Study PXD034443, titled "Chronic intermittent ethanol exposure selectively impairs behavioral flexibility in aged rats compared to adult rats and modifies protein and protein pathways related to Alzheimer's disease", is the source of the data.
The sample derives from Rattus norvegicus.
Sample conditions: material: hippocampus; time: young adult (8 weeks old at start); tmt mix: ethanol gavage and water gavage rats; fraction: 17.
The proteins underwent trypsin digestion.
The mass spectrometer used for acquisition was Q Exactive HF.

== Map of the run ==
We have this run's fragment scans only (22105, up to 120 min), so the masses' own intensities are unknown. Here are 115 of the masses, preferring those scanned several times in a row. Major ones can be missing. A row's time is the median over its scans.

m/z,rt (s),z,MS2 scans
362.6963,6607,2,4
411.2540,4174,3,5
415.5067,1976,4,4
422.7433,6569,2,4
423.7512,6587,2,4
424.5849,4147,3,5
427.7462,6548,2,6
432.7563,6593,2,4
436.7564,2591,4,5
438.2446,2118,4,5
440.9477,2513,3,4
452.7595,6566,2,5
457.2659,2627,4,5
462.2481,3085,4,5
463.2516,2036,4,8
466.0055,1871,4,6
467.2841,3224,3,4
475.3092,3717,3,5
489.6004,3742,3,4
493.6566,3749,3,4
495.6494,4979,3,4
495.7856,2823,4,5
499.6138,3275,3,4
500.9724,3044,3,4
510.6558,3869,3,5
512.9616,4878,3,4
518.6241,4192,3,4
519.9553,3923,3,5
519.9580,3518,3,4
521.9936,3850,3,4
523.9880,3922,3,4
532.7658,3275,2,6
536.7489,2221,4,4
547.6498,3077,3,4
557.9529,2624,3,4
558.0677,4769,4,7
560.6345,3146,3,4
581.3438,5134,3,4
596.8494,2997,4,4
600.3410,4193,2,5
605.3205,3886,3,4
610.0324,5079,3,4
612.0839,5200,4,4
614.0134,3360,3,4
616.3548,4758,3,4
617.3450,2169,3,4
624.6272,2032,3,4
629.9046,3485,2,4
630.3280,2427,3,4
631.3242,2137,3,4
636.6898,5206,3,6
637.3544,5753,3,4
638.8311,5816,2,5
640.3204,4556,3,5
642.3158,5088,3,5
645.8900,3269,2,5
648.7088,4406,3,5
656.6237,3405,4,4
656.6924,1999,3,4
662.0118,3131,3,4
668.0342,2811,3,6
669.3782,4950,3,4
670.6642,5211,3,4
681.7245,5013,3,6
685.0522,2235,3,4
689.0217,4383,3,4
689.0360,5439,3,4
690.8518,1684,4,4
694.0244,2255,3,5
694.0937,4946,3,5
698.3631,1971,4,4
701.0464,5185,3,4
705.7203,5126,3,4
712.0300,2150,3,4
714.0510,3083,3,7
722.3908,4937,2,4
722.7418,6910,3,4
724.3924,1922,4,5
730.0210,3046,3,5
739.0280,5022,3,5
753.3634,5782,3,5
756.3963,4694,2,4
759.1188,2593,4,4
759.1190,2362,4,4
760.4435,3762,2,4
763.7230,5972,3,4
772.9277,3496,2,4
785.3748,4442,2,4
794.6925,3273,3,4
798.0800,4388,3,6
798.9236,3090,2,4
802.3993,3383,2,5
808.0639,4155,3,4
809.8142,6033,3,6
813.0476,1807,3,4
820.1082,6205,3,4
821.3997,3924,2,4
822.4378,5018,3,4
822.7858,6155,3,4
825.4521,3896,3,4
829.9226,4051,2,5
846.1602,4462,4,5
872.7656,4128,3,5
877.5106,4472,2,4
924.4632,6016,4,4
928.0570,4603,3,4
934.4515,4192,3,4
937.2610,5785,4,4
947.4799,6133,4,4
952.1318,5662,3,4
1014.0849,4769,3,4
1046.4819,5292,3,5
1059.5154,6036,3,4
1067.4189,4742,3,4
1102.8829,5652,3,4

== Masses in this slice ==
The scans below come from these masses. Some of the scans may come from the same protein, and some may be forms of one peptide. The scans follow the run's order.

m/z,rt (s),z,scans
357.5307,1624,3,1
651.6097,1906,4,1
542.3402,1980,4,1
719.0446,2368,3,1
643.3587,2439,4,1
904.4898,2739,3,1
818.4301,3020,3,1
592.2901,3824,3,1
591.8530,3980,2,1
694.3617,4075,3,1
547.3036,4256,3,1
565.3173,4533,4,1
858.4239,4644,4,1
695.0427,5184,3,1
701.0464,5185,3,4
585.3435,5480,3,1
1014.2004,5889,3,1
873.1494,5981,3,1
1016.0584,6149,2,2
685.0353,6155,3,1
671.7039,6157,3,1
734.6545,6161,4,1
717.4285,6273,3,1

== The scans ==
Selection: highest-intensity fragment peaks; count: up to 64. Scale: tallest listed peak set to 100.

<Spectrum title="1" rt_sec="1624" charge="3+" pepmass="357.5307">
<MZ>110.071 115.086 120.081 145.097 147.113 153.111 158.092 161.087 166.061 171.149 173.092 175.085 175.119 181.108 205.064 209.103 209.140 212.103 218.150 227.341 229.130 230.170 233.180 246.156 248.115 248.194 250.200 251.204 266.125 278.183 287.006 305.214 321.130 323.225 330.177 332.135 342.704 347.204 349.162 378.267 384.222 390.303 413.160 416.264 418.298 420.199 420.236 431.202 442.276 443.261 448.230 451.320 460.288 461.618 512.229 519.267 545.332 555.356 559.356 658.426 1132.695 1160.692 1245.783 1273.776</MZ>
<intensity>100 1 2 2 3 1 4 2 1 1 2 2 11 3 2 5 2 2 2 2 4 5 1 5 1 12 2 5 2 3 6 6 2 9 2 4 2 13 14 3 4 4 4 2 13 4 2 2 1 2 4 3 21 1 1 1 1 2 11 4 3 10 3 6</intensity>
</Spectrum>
First choice: M[+15.9949]GAHVVLTAR (prob. 0.99)
What each peak is:
- y_1 +R, 175.119
- y_2 +A, 246.156
- y_3 +T, 347.204
- y_4 +L, 460.288
- y_5 +V, 559.356
- y_6 +V, 658.426
- b_2 +M[+15.9949]G, 205.064
- b_4 +AH, 413.160
- b_5 +V, 512.229
- y_1-NH3, 158.092
- y_2-NH3, 229.130
- y_3-NH3, 330.177
- y_4-H2O, 442.276
- y_4-NH3, 443.261
- b_3-CH4SO, 212.103
- b_4-CH4SO, 349.162
- b_5-CH4SO, 448.230
- TA-CO internal, 145.097
- TA internal, 173.092
- AH-CO internal, 181.108
- AH internal, 209.103
- GAH internal, 266.125
- Imm-H, 110.071

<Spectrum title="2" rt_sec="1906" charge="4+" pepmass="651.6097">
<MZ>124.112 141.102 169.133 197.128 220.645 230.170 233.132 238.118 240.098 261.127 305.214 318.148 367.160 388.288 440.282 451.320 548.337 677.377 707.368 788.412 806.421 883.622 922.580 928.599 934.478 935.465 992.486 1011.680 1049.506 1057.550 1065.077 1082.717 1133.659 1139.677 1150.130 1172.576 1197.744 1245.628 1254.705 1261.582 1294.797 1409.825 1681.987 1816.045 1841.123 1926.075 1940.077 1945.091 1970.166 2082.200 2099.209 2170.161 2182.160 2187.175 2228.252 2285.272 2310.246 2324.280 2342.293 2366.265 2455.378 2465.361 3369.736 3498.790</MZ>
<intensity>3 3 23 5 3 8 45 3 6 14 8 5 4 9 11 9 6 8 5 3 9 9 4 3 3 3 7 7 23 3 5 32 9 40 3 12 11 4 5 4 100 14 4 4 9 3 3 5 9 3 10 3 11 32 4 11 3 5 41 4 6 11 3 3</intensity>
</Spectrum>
First choice: M[+15.9949]LGGEEEK[+304.2071]DPDAQK[+304.2071]K[+304.2071] (prob. 0.99)
What each peak is:
- y_1 +K[+304.2071], 451.320
- y_2 +K[+304.2071], 883.622
- y_3 +Q, 1011.680
- y_4 +A, 1082.717
- y_5 +D, 1197.744
- y_6 +P, 1294.797
- y_7 +D, 1409.825
- b_2 +M[+15.9949]L, 261.127
- b_3 +G, 318.148
- y_10-H2O, 2082.200
- b_2-CH4SO, 197.128
- b_9-CH4SO, 1245.628
- a_2, 233.132
- EK[+304.2071]D internal, 677.377
- EEK[+304.2071]D internal, 806.421
- cleaved tag, 305.214

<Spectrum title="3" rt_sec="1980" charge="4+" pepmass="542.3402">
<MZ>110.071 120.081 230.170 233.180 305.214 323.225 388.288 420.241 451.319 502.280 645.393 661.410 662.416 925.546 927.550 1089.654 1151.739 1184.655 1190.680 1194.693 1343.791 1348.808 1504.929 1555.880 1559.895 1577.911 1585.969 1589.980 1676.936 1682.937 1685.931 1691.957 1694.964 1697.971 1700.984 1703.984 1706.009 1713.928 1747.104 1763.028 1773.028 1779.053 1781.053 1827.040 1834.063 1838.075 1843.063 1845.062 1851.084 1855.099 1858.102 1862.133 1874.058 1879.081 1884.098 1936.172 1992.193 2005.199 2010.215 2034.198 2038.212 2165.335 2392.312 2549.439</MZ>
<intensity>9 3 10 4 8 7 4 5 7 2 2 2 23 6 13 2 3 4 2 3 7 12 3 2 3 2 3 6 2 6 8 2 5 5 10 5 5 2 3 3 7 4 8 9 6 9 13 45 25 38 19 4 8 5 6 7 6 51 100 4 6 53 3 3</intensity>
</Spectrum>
First choice: [+304.2071]-DK[+304.2071]YGK[+304.2071]PNK[+304.2071] (prob. 0.90)
What each peak is:
- y_1 +K[+304.2071], 451.319
- y_3 +PN, 662.416
- y_5 +GK[+304.2071], 1151.739
- y_7 +K[+304.2071]Y, 1747.104
- b_1 +[+304.2071]-D, 420.241
- b_5, 1504.929
- y_3-NH3, 645.393
- cleaved tag, 305.214

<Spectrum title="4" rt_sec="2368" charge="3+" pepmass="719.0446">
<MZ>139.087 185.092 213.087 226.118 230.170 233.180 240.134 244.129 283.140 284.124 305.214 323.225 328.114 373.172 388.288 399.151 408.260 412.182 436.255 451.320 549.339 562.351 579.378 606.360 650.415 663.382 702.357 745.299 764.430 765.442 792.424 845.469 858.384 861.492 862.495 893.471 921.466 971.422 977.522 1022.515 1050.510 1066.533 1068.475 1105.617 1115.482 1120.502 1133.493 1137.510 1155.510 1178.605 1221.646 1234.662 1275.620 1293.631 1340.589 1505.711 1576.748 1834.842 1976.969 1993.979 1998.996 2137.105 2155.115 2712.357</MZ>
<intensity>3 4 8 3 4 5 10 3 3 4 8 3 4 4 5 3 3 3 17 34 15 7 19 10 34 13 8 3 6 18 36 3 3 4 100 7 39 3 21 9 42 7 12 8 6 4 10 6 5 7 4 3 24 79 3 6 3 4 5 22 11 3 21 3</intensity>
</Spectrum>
First choice: MLGGEEEK[+304.2071]DPDAQK[+304.2071] (prob. 0.90)
What each peak is:
- y_1 +K[+304.2071], 451.320
- y_2 +Q, 579.378
- y_3 +A, 650.415
- y_4 +D, 765.442
- y_5 +P, 862.495
- y_6 +D, 977.522
- b_8, 1178.605
- b_9 +D, 1293.631
- b_11 +PD, 1505.711
- b_12 +A, 1576.748
- y_2-NH3, 562.351
- y_5-NH3, 845.469
- b_9-H2O, 1275.620
- parent, 2155.115
- DP-CO internal, 185.092
- DP internal, 213.087
- PDA internal, 284.124
- DPD internal, 328.114
- DPDA internal, 399.151
- PDAQ internal, 412.182
- cleaved tag, 305.214

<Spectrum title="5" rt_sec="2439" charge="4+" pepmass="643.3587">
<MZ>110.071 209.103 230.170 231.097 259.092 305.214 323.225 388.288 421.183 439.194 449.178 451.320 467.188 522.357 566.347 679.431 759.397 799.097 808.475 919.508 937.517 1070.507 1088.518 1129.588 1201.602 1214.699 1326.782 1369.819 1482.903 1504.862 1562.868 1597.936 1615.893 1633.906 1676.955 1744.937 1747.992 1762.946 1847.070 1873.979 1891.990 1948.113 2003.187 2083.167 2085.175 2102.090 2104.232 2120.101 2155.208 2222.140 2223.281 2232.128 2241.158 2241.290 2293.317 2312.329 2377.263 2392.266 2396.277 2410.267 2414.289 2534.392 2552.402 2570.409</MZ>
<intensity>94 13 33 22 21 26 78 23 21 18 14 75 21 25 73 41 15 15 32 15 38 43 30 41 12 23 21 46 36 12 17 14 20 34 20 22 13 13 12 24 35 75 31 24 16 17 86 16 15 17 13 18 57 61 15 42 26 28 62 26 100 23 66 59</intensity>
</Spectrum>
First choice: [+304.2071]-EEAHTTDLK[+304.2071]EEIDK[+304.2071] (prob. 0.99)
What each peak is:
- y_1 +K[+304.2071], 451.320
- y_2 +D, 566.347
- y_3 +I, 679.431
- y_4 +E, 808.475
- y_5 +E, 937.517
- y_6 +K[+304.2071], 1369.819
- y_7 +L, 1482.903
- y_8 +D, 1597.936
- b_7, 1088.518
- b_8 +L, 1201.602
- b_9 +K[+304.2071], 1633.906
- b_10 +E, 1762.946
- b_11 +E, 1891.990
- b_13 +ID, 2120.101
- y_5-H2O, 919.508
- b_7-H2O, 1070.507
- b_9-H2O, 1615.893
- b_10-H2O, 1744.937
- b_11-H2O, 1873.979
- b_13-H2O, 2102.090
- parent, 2570.409
- EAHT internal, 439.194
- Imm-H, 110.071
- cleaved tag, 305.214

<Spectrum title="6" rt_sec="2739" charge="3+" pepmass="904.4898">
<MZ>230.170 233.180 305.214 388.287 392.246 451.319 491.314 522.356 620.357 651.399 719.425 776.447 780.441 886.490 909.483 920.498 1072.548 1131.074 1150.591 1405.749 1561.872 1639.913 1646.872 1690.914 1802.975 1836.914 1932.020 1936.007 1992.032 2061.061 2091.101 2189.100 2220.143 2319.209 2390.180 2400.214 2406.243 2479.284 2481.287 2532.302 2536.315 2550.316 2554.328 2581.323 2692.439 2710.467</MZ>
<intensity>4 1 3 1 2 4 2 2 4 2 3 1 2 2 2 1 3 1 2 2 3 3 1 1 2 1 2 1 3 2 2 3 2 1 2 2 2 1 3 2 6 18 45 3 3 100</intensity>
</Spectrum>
First choice: [+304.2071]-SVEVGGSTEGK[+304.2071]YEEEAK[+304.2071] (prob. 0.99)
What each peak is:
- y_1 +K[+304.2071], 451.319
- y_2 +A, 522.356
- y_3 +E, 651.399
- y_4 +E, 780.441
- y_5 +E, 909.483
- y_6 +Y, 1072.548
- y_8 +GK[+304.2071], 1561.872
- y_9 +E, 1690.914
- y_12 +GST, 1936.007
- b_1 +[+304.2071]-S, 392.246
- b_2 +V, 491.314
- b_3 +E, 620.357
- b_4 +V, 719.425
- b_5 +G, 776.447
- b_7 +GS, 920.498
- b_9 +TE, 1150.591
- b_11 +GK[+304.2071], 1639.913
- b_12 +Y, 1802.975
- b_13 +E, 1932.020
- b_14 +E, 2061.061
- b_16^2 +EA, 1131.074
- cleaved tag, 305.214

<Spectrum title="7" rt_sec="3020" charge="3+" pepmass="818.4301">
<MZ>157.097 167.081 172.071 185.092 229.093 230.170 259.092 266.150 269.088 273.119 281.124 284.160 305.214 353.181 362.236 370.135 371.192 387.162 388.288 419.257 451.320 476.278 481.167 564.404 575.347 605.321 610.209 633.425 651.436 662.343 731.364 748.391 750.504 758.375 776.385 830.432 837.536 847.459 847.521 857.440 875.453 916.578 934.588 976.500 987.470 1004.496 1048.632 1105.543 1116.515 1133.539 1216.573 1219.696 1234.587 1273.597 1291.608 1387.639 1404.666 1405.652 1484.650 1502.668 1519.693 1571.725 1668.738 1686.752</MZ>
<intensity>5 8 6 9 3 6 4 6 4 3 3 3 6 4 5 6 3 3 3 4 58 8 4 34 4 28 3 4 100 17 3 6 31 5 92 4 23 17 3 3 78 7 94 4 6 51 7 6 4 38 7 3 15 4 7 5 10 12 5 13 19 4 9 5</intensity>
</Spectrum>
First choice: [+304.2071]-GGGEGNVEETGNNPSVSLK[+304.2071] (prob. 0.99)
What each peak is:
- y_1 +K[+304.2071], 451.320
- y_2 +L, 564.404
- y_3 +S, 651.436
- y_4 +V, 750.504
- y_5 +S, 837.536
- y_6 +P, 934.588
- y_7 +N, 1048.632
- y_9 +GN, 1219.696
- b_1 +[+304.2071]-G, 362.236
- b_2 +G, 419.257
- b_3 +G, 476.278
- b_4 +E, 605.321
- b_5 +G, 662.343
- b_6 +N, 776.385
- b_7 +V, 875.453
- b_8 +E, 1004.496
- b_9 +E, 1133.539
- b_10 +T, 1234.587
- b_11 +G, 1291.608
- b_12 +N, 1405.652
- b_13 +N, 1519.693
- y_3-H2O, 633.425
- y_6-H2O, 916.578
- b_6-H2O, 758.375
- b_7-H2O, 857.440
- b_8-NH3, 987.470
- b_9-NH3, 1116.515
- b_10-H2O, 1216.573
- b_11-H2O, 1273.597
- b_12-H2O, 1387.639
- b_13-NH3, 1502.668
- b_15-NH3, 1686.752
- a_6, 748.391
- a_7, 847.459
- a_8, 976.500
- a_9, 1105.543
- PS-CO internal, 157.097
- PS-H2O internal, 167.081
- GN internal, 172.071
- PS internal, 185.092
- NN internal, 229.093
- EE internal, 259.092
- PSV-H2O internal, 266.150
- TGN internal, 273.119
- PSV internal, 284.160
- PSVS internal, 371.192
- TGNN internal, 387.162
- cleaved tag, 305.214

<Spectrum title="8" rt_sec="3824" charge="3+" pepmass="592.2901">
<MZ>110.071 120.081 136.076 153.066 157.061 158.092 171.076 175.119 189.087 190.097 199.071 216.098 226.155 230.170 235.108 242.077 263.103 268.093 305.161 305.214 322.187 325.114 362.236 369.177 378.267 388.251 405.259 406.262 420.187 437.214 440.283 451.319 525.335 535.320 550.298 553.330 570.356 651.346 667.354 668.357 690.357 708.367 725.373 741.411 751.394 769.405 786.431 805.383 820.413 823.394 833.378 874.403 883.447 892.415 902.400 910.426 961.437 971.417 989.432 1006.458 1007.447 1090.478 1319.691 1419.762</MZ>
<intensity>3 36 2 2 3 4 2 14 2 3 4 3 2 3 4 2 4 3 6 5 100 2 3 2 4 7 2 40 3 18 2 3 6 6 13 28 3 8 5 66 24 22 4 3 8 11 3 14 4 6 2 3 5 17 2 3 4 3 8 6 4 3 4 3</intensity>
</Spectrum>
First choice: [+304.2071]-TFDTNS[-18.0106]DGTIDFR (prob. 0.70); alternatively [+304.2071]-TFDTNSD[-18.0106]GTIDFR (prob. 0.20)
The doubt is over which residue is modified.
What each peak is, assuming the first:
- y_1 +R, 175.119
- y_2 +F, 322.187
- y_3 +D, 437.214
- y_4 +I, 550.298
- y_5 +T, 651.346
- y_6 +G, 708.367
- y_7 +D, 823.394
- y_8 +S[-18.0106], 892.415
- y_9 +N, 1006.458
- b_1 +[+304.2071]-T, 406.262
- b_2 +F, 553.330
- b_3 +D, 668.357
- b_4 +T, 769.405
- b_5 +N, 883.447
- y_1-NH3, 158.092
- y_2-NH3, 305.161
- y_3-NH3, 420.187
- y_6-H2O, 690.357
- y_7-H2O, 805.383
- y_8-H2O, 874.403
- y_9-NH3, 989.432
- y_10-NH3, 1090.478
- b_2-H2O, 535.320
- b_4-H2O, 751.394
- a_1, 378.267
- a_2, 525.335
- a_4, 741.411
- TN internal, 216.098
- FD-CO internal, 235.108
- S[-18.0106]DG internal, 242.077
- FD internal, 263.103
- Imm-F, 120.081
- cleaved tag, 305.214

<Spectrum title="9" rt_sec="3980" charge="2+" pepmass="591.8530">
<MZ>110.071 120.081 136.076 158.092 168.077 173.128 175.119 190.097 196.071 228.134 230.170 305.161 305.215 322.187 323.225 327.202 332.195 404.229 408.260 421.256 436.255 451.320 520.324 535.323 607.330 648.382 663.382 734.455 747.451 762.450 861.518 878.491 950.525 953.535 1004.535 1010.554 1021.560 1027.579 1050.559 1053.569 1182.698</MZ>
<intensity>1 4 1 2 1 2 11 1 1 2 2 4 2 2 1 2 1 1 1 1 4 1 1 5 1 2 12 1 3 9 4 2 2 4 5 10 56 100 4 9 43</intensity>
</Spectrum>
First choice: [+304.2071]-MVQVVFR (prob. 0.99)
What each peak is:
- y_1 +R, 175.119
- y_2 +F, 322.187
- y_3 +V, 421.256
- y_4 +V, 520.324
- y_5 +Q, 648.382
- y_6 +V, 747.451
- b_1 +[+304.2071]-M, 436.255
- b_2 +V, 535.323
- b_3 +Q, 663.382
- b_4 +V, 762.450
- b_5 +V, 861.518
- y_1-NH3, 158.092
- y_2-NH3, 305.161
- y_3-NH3, 404.229
- a_1, 408.260
- a_4, 734.455
- parent, 1182.698
- VQV internal, 327.202
- Imm-F, 120.081
- cleaved tag, 305.215

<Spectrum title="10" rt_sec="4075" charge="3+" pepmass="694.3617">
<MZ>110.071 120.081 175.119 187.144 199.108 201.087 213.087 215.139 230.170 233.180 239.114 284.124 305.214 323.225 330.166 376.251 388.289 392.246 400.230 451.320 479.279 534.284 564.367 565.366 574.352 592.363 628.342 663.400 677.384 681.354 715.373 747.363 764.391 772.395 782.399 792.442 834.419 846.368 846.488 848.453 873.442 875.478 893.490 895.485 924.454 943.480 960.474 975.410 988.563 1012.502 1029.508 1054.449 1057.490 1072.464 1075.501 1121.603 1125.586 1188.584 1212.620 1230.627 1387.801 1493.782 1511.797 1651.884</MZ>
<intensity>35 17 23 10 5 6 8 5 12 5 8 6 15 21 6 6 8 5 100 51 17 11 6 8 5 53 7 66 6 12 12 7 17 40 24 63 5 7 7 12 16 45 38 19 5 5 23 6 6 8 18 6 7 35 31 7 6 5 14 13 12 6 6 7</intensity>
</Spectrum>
First choice: [+304.2071]-SSLAETLDSTGSLDPQR (prob. 0.99)
What each peak is:
- y_1 +R, 175.119
- y_3 +PQ, 400.230
- y_5 +LD, 628.342
- y_6 +S, 715.373
- y_7 +G, 772.395
- y_8 +T, 873.442
- y_9 +S, 960.474
- y_10 +D, 1075.501
- y_11 +L, 1188.584
- b_1 +[+304.2071]-S, 392.246
- b_2 +S, 479.279
- b_3 +L, 592.363
- b_4 +A, 663.400
- b_5 +E, 792.442
- b_6 +T, 893.490
- b_8 +LD, 1121.603
- y_10-H2O, 1057.490
- b_3-H2O, 574.352
- b_6-H2O, 875.478
- b_7-H2O, 988.563
- a_3, 564.367
- TL-CO internal, 187.144
- AE internal, 201.087
- DP internal, 213.087
- TL internal, 215.139
- TLD internal, 330.166
- cleaved tag, 305.214

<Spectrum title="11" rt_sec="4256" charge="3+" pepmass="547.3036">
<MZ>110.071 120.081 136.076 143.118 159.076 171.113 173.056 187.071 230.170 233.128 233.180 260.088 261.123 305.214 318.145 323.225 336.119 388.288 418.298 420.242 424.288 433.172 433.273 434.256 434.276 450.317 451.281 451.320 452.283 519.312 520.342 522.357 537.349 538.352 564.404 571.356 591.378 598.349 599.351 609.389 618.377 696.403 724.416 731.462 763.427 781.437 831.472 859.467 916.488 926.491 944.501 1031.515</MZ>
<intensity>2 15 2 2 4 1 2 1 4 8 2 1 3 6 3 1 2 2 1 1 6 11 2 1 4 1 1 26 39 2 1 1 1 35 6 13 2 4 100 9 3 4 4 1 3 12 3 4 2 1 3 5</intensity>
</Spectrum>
First choice: [+304.2071]-FFPYGDASK[+304.2071] (prob. 0.99)
What each peak is:
- y_1 +K[+304.2071], 451.320
- y_2 +S, 538.352
- y_3 +A, 609.389
- y_4 +D, 724.416
- y_5 +G, 781.437
- y_6 +Y, 944.501
- b_1 +[+304.2071]-F, 452.283
- b_2 +F, 599.351
- b_3 +P, 696.403
- b_4 +Y, 859.467
- b_5 +G, 916.488
- b_6 +D, 1031.515
- y_2-H2O, 520.342
- y_3-H2O, 591.378
- y_5-H2O, 763.427
- y_6-H2O, 926.491
- a_1, 424.288
- a_2, 571.356
- a_4, 831.472
- AS internal, 159.076
- GD internal, 173.056
- DA internal, 187.071
- PY-CO internal, 233.128
- PY internal, 261.123
- PYG internal, 318.145
- YGD internal, 336.119
- PYGD internal, 433.172
- Imm-F, 120.081
- Imm-Y, 136.076
- cleaved tag, 305.214

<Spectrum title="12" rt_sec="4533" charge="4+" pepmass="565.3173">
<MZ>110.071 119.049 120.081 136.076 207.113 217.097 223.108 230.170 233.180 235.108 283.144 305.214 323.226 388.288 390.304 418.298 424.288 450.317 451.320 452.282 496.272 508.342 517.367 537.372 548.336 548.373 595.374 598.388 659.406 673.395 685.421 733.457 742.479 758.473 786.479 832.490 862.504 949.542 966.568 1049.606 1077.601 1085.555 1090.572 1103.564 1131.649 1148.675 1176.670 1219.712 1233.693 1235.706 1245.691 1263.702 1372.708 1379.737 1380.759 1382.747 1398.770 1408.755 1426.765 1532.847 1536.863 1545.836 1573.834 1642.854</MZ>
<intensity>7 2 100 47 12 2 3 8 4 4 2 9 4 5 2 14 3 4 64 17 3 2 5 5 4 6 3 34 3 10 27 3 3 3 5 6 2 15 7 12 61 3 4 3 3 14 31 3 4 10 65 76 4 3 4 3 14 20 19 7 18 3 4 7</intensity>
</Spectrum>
First choice: [+304.2071]-RPDIYQVSYFSFK[+304.2071] (prob. 0.99)
What each peak is:
- y_1 +K[+304.2071], 451.320
- y_2 +F, 598.388
- y_3 +S, 685.421
- y_4 +F, 832.490
- b_3 +[+304.2071]-RPD, 673.395
- b_4 +I, 786.479
- b_5 +Y, 949.542
- b_6 +Q, 1077.601
- b_7 +V, 1176.670
- b_8 +S, 1263.702
- b_9 +Y, 1426.765
- b_10 +F, 1573.834
- b_8-H2O, 1245.691
- b_9-H2O, 1408.755
- b_11-H2O, 1642.854
- a_6, 1049.606
- a_7, 1148.675
- a_8, 1235.706
- a_9, 1398.770
- a_10, 1545.836
- FS-CO internal, 207.113
- FS-H2O internal, 217.097
- FS internal, 235.108
- Imm-F, 120.081
- Imm-Y, 136.076
- cleaved tag, 305.214

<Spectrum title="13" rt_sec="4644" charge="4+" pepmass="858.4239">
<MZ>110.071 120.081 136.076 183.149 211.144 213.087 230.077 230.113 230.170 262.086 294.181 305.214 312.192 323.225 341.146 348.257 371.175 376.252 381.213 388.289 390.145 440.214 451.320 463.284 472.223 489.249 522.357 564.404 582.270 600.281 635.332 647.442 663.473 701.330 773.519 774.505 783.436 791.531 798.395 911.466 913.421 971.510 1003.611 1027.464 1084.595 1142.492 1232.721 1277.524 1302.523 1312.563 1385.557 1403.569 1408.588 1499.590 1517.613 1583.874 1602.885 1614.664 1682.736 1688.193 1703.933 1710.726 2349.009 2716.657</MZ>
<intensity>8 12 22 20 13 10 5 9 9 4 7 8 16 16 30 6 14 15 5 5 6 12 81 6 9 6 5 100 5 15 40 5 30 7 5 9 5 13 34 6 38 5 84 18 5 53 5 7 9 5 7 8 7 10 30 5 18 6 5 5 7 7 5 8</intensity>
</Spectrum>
First choice: [+304.2071]-ASGDYDNDC[+57.0215]TNPITPLC[+57.0215]TQPDQVIK[+304.2071] (prob. 0.99)
What each peak is:
- y_1 +K[+304.2071], 451.320
- y_2 +I, 564.404
- y_3 +V, 663.473
- y_4 +Q, 791.531
- y_6 +PD, 1003.611
- y_8 +TQ, 1232.721
- y_11 +PLC[+57.0215], 1602.885
- y_12 +T, 1703.933
- b_1 +[+304.2071]-A, 376.252
- b_2 +S, 463.284
- b_4 +GD, 635.332
- b_5 +Y, 798.395
- b_6 +D, 913.421
- b_7 +N, 1027.464
- b_8 +D, 1142.492
- b_9 +C[+57.0215], 1302.523
- b_10 +T, 1403.569
- b_11 +N, 1517.613
- b_12 +P, 1614.664
- y_4-H2O, 773.519
- y_4-NH3, 774.505
- b_10-H2O, 1385.557
- b_11-H2O, 1499.590
- b_13-NH3, 1710.726
- a_1, 348.257
- PI-CO internal, 183.149
- PI internal, 211.144
- PD internal, 213.087
- DN internal, 230.077
- TQ internal, 230.113
- C[+57.0215]T internal, 262.086
- PIT-H2O internal, 294.181
- PIT internal, 312.192
- QPD internal, 341.146
- PLC[+57.0215] internal, 371.175
- C[+57.0215]TQ internal, 390.145
- PDQV internal, 440.214
- TPLC[+57.0215] internal, 472.223
- PLC[+57.0215]TQ internal, 600.281
- Imm-Y, 136.076
- cleaved tag, 305.214

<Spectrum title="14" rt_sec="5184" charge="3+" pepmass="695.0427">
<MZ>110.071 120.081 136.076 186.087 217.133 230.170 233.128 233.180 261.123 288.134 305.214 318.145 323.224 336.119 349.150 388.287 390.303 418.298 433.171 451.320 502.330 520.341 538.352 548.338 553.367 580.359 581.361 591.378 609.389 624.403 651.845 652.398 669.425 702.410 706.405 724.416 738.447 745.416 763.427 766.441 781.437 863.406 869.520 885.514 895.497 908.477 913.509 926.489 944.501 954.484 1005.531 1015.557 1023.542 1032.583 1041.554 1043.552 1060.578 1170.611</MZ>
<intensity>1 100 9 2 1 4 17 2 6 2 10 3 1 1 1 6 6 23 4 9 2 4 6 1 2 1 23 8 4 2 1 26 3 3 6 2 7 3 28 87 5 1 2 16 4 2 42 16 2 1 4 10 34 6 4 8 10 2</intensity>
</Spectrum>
First choice: no confident match

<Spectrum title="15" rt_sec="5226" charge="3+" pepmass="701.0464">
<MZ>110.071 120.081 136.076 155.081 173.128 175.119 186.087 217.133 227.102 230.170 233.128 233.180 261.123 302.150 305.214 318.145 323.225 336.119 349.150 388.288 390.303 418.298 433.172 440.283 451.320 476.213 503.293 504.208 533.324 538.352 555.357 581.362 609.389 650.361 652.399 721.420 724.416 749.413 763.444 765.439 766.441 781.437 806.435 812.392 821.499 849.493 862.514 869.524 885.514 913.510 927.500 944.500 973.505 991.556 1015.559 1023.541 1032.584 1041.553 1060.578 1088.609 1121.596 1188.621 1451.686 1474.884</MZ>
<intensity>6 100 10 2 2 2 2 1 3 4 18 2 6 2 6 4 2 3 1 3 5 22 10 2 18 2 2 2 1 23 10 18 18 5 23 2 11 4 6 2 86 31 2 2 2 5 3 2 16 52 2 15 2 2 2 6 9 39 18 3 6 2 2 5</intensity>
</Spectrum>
Against scan 11, this peptide measures about 461.23 Da heavier. Shared peaks include that scan's y_1, y_2, y_3, y_4, y_5 and y_6. Moved by the same mass: scan 11's b_1 to 913.510 (b_5 here), b_2 to 1060.578 (b_6 here).
First choice: [+304.2071]-IYANFFPYGDASK[+304.2071] (prob. 0.99)
What each peak is:
- y_1 +K[+304.2071], 451.320
- y_2 +S, 538.352
- y_3 +A, 609.389
- y_4 +D, 724.416
- y_5 +G, 781.437
- y_6 +Y, 944.500
- y_7 +P, 1041.553
- y_8 +F, 1188.621
- b_1 +[+304.2071]-I, 418.298
- b_2 +Y, 581.362
- b_3 +A, 652.399
- b_4 +N, 766.441
- b_5 +F, 913.510
- b_6 +F, 1060.578
- y_7-H2O, 1023.541
- b_4-NH3, 749.413
- a_1, 390.303
- a_5, 885.514
- a_6, 1032.584
- AN internal, 186.087
- PY-CO internal, 233.128
- PY internal, 261.123
- PYG internal, 318.145
- YGD internal, 336.119
- YAN internal, 349.150
- PYGD internal, 433.172
- PYGDA internal, 504.208
- Imm-F, 120.081
- Imm-Y, 136.076
- cleaved tag, 305.214

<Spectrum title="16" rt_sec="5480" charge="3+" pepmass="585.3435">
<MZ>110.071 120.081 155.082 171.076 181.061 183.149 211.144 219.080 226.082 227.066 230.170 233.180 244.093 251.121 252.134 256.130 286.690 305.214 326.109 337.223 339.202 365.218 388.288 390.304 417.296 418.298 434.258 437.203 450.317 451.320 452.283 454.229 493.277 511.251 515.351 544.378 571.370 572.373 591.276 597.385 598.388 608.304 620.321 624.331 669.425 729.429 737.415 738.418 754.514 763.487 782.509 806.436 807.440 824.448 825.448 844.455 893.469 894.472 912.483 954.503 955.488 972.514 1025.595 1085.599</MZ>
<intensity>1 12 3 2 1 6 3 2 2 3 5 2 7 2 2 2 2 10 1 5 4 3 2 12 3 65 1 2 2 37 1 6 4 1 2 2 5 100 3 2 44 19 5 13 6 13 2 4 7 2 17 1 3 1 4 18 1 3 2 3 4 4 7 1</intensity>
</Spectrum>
First choice: [+304.2071]-LPGPLQDMFK[+304.2071] (prob. 0.99)
What each peak is:
- y_1 +K[+304.2071], 451.320
- y_2 +F, 598.388
- y_3 +M, 729.429
- y_3^2, 365.218
- y_4 +D, 844.455
- y_5 +Q, 972.514
- y_6 +L, 1085.599
- b_1 +[+304.2071]-L, 418.298
- b_2 +P, 515.351
- b_3 +G, 572.373
- b_4 +P, 669.425
- b_5 +L, 782.509
- b_7 +QD, 1025.595
- y_5-H2O, 954.503
- y_5-NH3, 955.488
- a_1, 390.304
- a_3, 544.378
- a_5, 754.514
- PG internal, 155.082
- PL-CO internal, 183.149
- PL internal, 211.144
- QD internal, 244.093
- PGP internal, 252.134
- PLQ internal, 339.202
- PLQD internal, 454.229
- PGPLQ internal, 493.277
- PGPLQD internal, 608.304
- Imm-F, 120.081
- cleaved tag, 305.214

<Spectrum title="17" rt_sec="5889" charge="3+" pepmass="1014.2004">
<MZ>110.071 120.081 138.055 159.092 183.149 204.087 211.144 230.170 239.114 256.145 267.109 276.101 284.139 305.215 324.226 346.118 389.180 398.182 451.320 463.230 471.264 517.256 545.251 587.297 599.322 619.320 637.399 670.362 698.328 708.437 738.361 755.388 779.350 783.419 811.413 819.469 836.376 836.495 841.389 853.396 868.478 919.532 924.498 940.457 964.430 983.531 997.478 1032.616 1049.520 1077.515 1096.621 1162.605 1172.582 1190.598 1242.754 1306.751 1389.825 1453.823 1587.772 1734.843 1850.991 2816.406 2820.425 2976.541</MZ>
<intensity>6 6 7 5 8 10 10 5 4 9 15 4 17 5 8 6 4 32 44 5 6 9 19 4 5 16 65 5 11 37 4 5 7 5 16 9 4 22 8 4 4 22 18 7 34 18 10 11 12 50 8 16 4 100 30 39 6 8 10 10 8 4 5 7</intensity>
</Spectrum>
First choice: HEPVGVC[+57.0215]GQIIPWNFPLLM[+15.9949]QAWK[+304.2071] (prob. 0.99)
What each peak is:
- y_1 +K[+304.2071], 451.320
- y_2 +W, 637.399
- y_3 +A, 708.437
- y_4 +Q, 836.495
- y_5 +M[+15.9949], 983.531
- y_6 +L, 1096.621
- y_8 +PL, 1306.751
- y_9 +F, 1453.823
- y_12 +PWN, 1850.991
- b_2 +HE, 267.109
- b_4 +PV, 463.230
- b_6 +GV, 619.320
- b_7 +C[+57.0215], 779.350
- b_8 +G, 836.376
- b_9 +Q, 964.430
- b_10 +I, 1077.515
- b_11 +I, 1190.598
- b_14 +PWN, 1587.772
- b_15 +F, 1734.843
- y_4-NH3, 819.469
- y_5-CH4SO, 919.532
- y_6-CH4SO, 1032.616
- y_8-CH4SO, 1242.754
- y_9-CH4SO, 1389.825
- b_11-H2O, 1172.582
- a_2, 239.114
- a_10, 1049.520
- a_11, 1162.605
- IP-CO internal, 183.149
- IP internal, 211.144
- PW-CO internal, 256.145
- M[+15.9949]Q internal, 276.101
- PW internal, 284.139
- IIP internal, 324.226
- C[+57.0215]GQ internal, 346.118
- PWN internal, 398.182
- PLLM[+15.9949] internal, 471.264
- PWNF internal, 545.251
- PLLM[+15.9949]Q internal, 599.322
- PLLM[+15.9949]QA internal, 670.362
- PWNFPL internal, 755.388
- Imm-H, 110.071
- Imm-F, 120.081
- Imm-W, 159.092
- cleaved tag, 305.215

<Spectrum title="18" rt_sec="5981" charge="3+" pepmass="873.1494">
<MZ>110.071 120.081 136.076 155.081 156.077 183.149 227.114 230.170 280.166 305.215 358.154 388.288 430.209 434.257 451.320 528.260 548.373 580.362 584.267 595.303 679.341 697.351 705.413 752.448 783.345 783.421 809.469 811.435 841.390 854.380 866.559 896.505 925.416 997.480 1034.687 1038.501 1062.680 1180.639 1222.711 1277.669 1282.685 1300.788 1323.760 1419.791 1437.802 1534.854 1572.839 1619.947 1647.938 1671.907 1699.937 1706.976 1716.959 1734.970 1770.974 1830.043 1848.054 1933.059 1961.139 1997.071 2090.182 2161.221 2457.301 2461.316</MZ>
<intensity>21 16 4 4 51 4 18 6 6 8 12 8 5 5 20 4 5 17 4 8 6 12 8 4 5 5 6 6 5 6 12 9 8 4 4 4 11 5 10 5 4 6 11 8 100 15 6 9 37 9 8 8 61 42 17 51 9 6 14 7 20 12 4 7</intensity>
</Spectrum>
First choice: [+304.2071]-EK[+304.2071]PVC[+57.0215]TNPLSILEAVMAH (prob. 0.99)
What each peak is:
- y_1 +H, 156.077
- y_2 +A, 227.114
- y_3 +M, 358.154
- y_5 +AV, 528.260
- y_11, 1180.639
- b_1 +[+304.2071]-E, 434.257
- b_2 +K[+304.2071], 866.559
- b_4 +PV, 1062.680
- b_5 +C[+57.0215], 1222.711
- b_6 +T, 1323.760
- b_7 +N, 1437.802
- b_8 +P, 1534.854
- b_9 +L, 1647.938
- b_10 +S, 1734.970
- b_11 +I, 1848.054
- b_12 +L, 1961.139
- b_13 +E, 2090.182
- b_14 +A, 2161.221
- b_7-H2O, 1419.791
- b_10-H2O, 1716.959
- b_11-H2O, 1830.043
- a_4, 1034.687
- a_9, 1619.947
- a_10, 1706.976
- Imm-H, 110.071
- cleaved tag, 305.215

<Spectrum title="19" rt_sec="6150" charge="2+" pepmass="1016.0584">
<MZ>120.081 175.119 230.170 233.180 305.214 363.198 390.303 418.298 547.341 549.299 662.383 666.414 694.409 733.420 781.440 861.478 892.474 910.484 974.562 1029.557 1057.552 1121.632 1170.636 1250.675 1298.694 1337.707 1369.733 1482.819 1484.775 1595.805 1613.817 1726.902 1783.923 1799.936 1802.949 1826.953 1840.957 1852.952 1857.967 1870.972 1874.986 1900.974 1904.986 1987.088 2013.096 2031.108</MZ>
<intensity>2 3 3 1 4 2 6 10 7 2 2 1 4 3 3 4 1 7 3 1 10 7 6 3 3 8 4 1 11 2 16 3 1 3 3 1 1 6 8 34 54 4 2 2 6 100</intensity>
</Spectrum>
First choice: [+304.2071]-IEFSEFIQALSVTSR (prob. 0.99)
What each peak is:
- y_1 +R, 175.119
- y_3 +TS, 363.198
- y_5 +SV, 549.299
- y_6 +L, 662.383
- y_7 +A, 733.420
- y_8 +Q, 861.478
- y_9 +I, 974.562
- y_10 +F, 1121.632
- y_11 +E, 1250.675
- y_12 +S, 1337.707
- y_13 +F, 1484.775
- y_14 +E, 1613.817
- b_1 +[+304.2071]-I, 418.298
- b_2 +E, 547.341
- b_3 +F, 694.409
- b_4 +S, 781.440
- b_5 +E, 910.484
- b_6 +F, 1057.552
- b_7 +I, 1170.636
- b_8 +Q, 1298.694
- b_9 +A, 1369.733
- b_10 +L, 1482.819
- y_14-H2O, 1595.805
- b_5-H2O, 892.474
- a_1, 390.303
- a_3, 666.414
- a_6, 1029.557
- parent, 2031.108
- Imm-F, 120.081
- cleaved tag, 305.214

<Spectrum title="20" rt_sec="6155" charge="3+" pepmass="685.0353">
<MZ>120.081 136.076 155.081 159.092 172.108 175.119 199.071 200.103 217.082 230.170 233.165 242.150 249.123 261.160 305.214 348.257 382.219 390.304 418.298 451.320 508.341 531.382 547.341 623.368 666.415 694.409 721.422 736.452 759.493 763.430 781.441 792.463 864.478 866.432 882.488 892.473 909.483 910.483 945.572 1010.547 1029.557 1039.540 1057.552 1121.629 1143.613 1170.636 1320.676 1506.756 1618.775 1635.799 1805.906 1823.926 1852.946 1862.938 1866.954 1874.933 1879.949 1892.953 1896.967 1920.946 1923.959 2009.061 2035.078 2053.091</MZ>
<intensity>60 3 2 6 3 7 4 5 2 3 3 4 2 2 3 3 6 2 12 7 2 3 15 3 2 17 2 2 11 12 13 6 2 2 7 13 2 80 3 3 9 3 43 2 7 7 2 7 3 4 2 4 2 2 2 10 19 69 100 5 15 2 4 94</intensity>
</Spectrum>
First choice: unidentified

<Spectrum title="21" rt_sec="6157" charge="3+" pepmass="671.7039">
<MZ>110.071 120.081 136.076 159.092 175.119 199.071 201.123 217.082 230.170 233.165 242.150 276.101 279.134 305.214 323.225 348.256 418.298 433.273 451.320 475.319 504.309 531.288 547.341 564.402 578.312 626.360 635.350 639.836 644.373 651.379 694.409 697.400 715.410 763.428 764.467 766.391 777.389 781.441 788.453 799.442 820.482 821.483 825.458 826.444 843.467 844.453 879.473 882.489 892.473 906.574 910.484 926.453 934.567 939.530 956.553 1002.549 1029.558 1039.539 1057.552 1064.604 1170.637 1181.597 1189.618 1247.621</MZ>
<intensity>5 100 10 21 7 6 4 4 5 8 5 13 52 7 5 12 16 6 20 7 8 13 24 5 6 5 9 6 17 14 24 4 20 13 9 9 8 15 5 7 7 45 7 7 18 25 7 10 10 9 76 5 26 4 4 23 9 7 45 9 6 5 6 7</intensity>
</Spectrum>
First choice: [+304.2071]-IEFSEFIQALSVT[-18.0106]SR (prob. 0.35); alternatively [+304.2071]-IEFSEFIQALS[-18.0106]VTSR (prob. 0.25); alternatively [+304.2071]-IEFSEFIQALSVTS[-18.0106]R (prob. 0.25)
The doubt is over which residue is modified.
What each peak is, assuming the first:
- y_1 +R, 175.119
- y_5, 531.288
- y_6 +L, 644.373
- y_7 +A, 715.410
- y_8 +Q, 843.467
- y_9 +I, 956.553
- b_1 +[+304.2071]-I, 418.298
- b_2 +E, 547.341
- b_3 +F, 694.409
- b_4 +S, 781.441
- b_5 +E, 910.484
- b_6 +F, 1057.552
- b_7 +I, 1170.637
- y_6-H2O, 626.360
- y_7-H2O, 697.400
- y_8-H2O, 825.458
- y_8-NH3, 826.444
- y_9-NH3, 939.530
- b_4-H2O, 763.428
- b_5-H2O, 892.473
- b_6-H2O, 1039.539
- a_5, 882.489
- a_6, 1029.558
- SE-H2O internal, 199.071
- LS internal, 201.123
- SE internal, 217.082
- IQ internal, 242.150
- Imm-F, 120.081
- cleaved tag, 305.214

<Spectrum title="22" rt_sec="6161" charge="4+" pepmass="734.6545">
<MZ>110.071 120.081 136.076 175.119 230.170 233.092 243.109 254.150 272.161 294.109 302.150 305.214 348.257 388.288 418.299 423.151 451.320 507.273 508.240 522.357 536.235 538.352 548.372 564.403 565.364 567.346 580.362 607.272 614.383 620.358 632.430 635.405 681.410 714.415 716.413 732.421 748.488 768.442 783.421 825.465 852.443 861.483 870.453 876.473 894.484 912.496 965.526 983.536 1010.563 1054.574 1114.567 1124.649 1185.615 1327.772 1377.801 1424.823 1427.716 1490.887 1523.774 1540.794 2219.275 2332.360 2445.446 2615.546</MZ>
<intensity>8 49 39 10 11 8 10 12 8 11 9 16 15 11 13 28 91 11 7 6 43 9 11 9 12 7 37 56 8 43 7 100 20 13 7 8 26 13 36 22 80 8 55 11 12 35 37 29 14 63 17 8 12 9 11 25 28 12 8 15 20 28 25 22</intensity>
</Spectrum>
First choice: [+304.2071]-DSIYSLAMNQLGTIIVSGSTEK[+304.2071] (prob. 0.99)
What each peak is:
- y_1 +K[+304.2071], 451.320
- y_2 +E, 580.362
- y_3 +T, 681.410
- y_4 +S, 768.442
- y_5 +G, 825.465
- y_6 +S, 912.496
- y_8 +IV, 1124.649
- b_2 +[+304.2071]-DS, 507.273
- b_3 +I, 620.358
- b_4 +Y, 783.421
- b_5 +S, 870.453
- b_6 +L, 983.536
- b_7 +A, 1054.574
- b_8 +M, 1185.615
- b_10 +NQ, 1427.716
- b_11 +L, 1540.794
- y_6-H2O, 894.484
- y_11-H2O, 1377.801
- y_12-H2O, 1490.887
- b_5-H2O, 852.443
- b_6-H2O, 965.526
- b_11-NH3, 1523.774
- NQ internal, 243.109
- SLA-H2O internal, 254.150
- SLA internal, 272.161
- Imm-Y, 136.076
- cleaved tag, 305.214

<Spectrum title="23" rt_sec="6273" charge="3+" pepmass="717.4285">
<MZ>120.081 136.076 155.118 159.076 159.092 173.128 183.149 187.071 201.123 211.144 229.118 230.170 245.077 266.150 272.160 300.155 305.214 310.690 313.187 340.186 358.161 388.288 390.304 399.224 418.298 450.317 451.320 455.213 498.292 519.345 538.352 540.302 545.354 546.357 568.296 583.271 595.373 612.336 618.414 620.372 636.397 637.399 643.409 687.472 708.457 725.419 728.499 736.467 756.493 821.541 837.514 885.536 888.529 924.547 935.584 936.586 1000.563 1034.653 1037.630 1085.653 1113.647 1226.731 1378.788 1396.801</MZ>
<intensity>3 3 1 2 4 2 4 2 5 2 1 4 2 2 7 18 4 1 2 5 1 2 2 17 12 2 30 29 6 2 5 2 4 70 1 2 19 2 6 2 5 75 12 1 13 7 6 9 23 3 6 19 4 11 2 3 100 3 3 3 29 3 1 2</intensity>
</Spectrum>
First choice: [+304.2071]-IQPLEDIISTVWK[+304.2071] (prob. 0.99)
What each peak is:
- y_1 +K[+304.2071], 451.320
- y_2 +W, 637.399
- y_3 +V, 736.467
- y_4 +T, 837.514
- y_5 +S, 924.547
- y_6 +I, 1037.630
- b_1 +[+304.2071]-I, 418.298
- b_2 +Q, 546.357
- b_3 +P, 643.409
- b_4 +L, 756.493
- b_5 +E, 885.536
- b_6 +D, 1000.563
- b_7 +I, 1113.647
- b_8 +I, 1226.731
- y_2-NH3, 620.372
- y_2-NH3^2, 310.690
- b_10-H2O, 1396.801
- a_1, 390.304
- a_4, 728.499
- a_7, 1085.653
- IS-CO internal, 173.128
- PL-CO internal, 183.149
- IS internal, 201.123
- PL internal, 211.144
- DI internal, 229.118
- ED internal, 245.077
- PLE internal, 340.186
- LED internal, 358.161
- PLED internal, 455.213
- PLEDI internal, 568.296
- Imm-W, 159.092
- cleaved tag, 305.214

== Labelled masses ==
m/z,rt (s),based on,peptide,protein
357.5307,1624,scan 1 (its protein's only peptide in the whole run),M[+15.9949]GAHVVLTAR,Hsd11b1 (rests on one peptide)
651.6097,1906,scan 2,M[+15.9949]LGGEEEK[+304.2071]DPDAQK[+304.2071]K[+304.2071],Cplx2
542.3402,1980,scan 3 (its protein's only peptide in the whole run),[+304.2071]-DK[+304.2071]YGK[+304.2071]PNK[+304.2071],Hdgfl2 (rests on one peptide)
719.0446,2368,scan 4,MLGGEEEK[+304.2071]DPDAQK[+304.2071],Cplx2
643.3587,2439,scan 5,[+304.2071]-EEAHTTDLK[+304.2071]EEIDK[+304.2071],Cttnbp2
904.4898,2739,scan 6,[+304.2071]-SVEVGGSTEGK[+304.2071]YEEEAK[+304.2071],Slc23a2
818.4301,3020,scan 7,[+304.2071]-GGGEGNVEETGNNPSVSLK[+304.2071],Atrx
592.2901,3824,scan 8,[+304.2071]-TFDTNS[-18.0106]DGTIDFR (site uncertain),Hpca (or a close relative)
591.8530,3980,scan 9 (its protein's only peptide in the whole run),[+304.2071]-MVQVVFR,Acp6 (rests on one peptide)
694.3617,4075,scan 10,[+304.2071]-SSLAETLDSTGSLDPQR,Slc23a2
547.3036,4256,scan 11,[+304.2071]-FFPYGDASK[+304.2071],Hpca (or a close relative)
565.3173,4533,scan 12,[+304.2071]-RPDIYQVSYFSFK[+304.2071],Aak1
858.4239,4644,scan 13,[+304.2071]-ASGDYDNDC[+57.0215]TNPITPLC[+57.0215]TQPDQVIK[+304.2071],Wdr48
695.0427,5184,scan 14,unknown,-
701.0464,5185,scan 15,[+304.2071]-IYANFFPYGDASK[+304.2071],Hpca (or a close relative)
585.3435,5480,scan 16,[+304.2071]-LPGPLQDMFK[+304.2071],Cplx2 (or a close relative)
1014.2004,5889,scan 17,HEPVGVC[+57.0215]GQIIPWNFPLLM[+15.9949]QAWK[+304.2071],Aldh2
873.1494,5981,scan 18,[+304.2071]-EK[+304.2071]PVC[+57.0215]TNPLSILEAVMAH,Cttnbp2
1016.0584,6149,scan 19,[+304.2071]-IEFSEFIQALSVTSR,Ncs1
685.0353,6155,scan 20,unknown,-
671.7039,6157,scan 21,[+304.2071]-IEFSEFIQALSVT[-18.0106]SR (site uncertain),Ncs1
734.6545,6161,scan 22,[+304.2071]-DSIYSLAMNQLGTIIVSGSTEK[+304.2071],Wdr48
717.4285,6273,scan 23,[+304.2071]-IQPLEDIISTVWK[+304.2071],Atrx

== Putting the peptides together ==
- Scans 2, 4 and 16: 3 peptides of Complexin-2 (Cplx2, P84087). These scans cover residues 19-33 and 124-133 of its 134 residues. 1 of the peptides could also come from a close relative.
- Scans 5 and 18: 2 peptides of Cortactin-binding protein 2 (Cttnbp2, Q2IBD4). These scans cover residues 99-116 and 247-260 of its 1649 residues.
- Scans 6 and 10: 2 peptides of Solute carrier family 23 member 2 (Slc23a2, Q9WTW8). These scans cover residues 11-27 and 69-85 of its 647 residues.
- Scans 7 and 23: 2 peptides of Transcriptional regulator ATRX (Atrx, A0A8I6GFB1). These scans cover residues 1943-1961 and 2326-2338 of its 2471 residues.
- Scans 8, 11 and 15: 3 peptides of Neuron-specific calcium-binding protein hippocalcin (Hpca, P84076). These scans cover residues 51-63 and 71-83 of its 193 residues. Each could also come from a close relative.
- Scans 13 and 22: 2 peptides of WD repeat-containing protein 48 (Wdr48, A6I3Y0). These scans cover residues 169-190 and 334-358 of its 712 residues.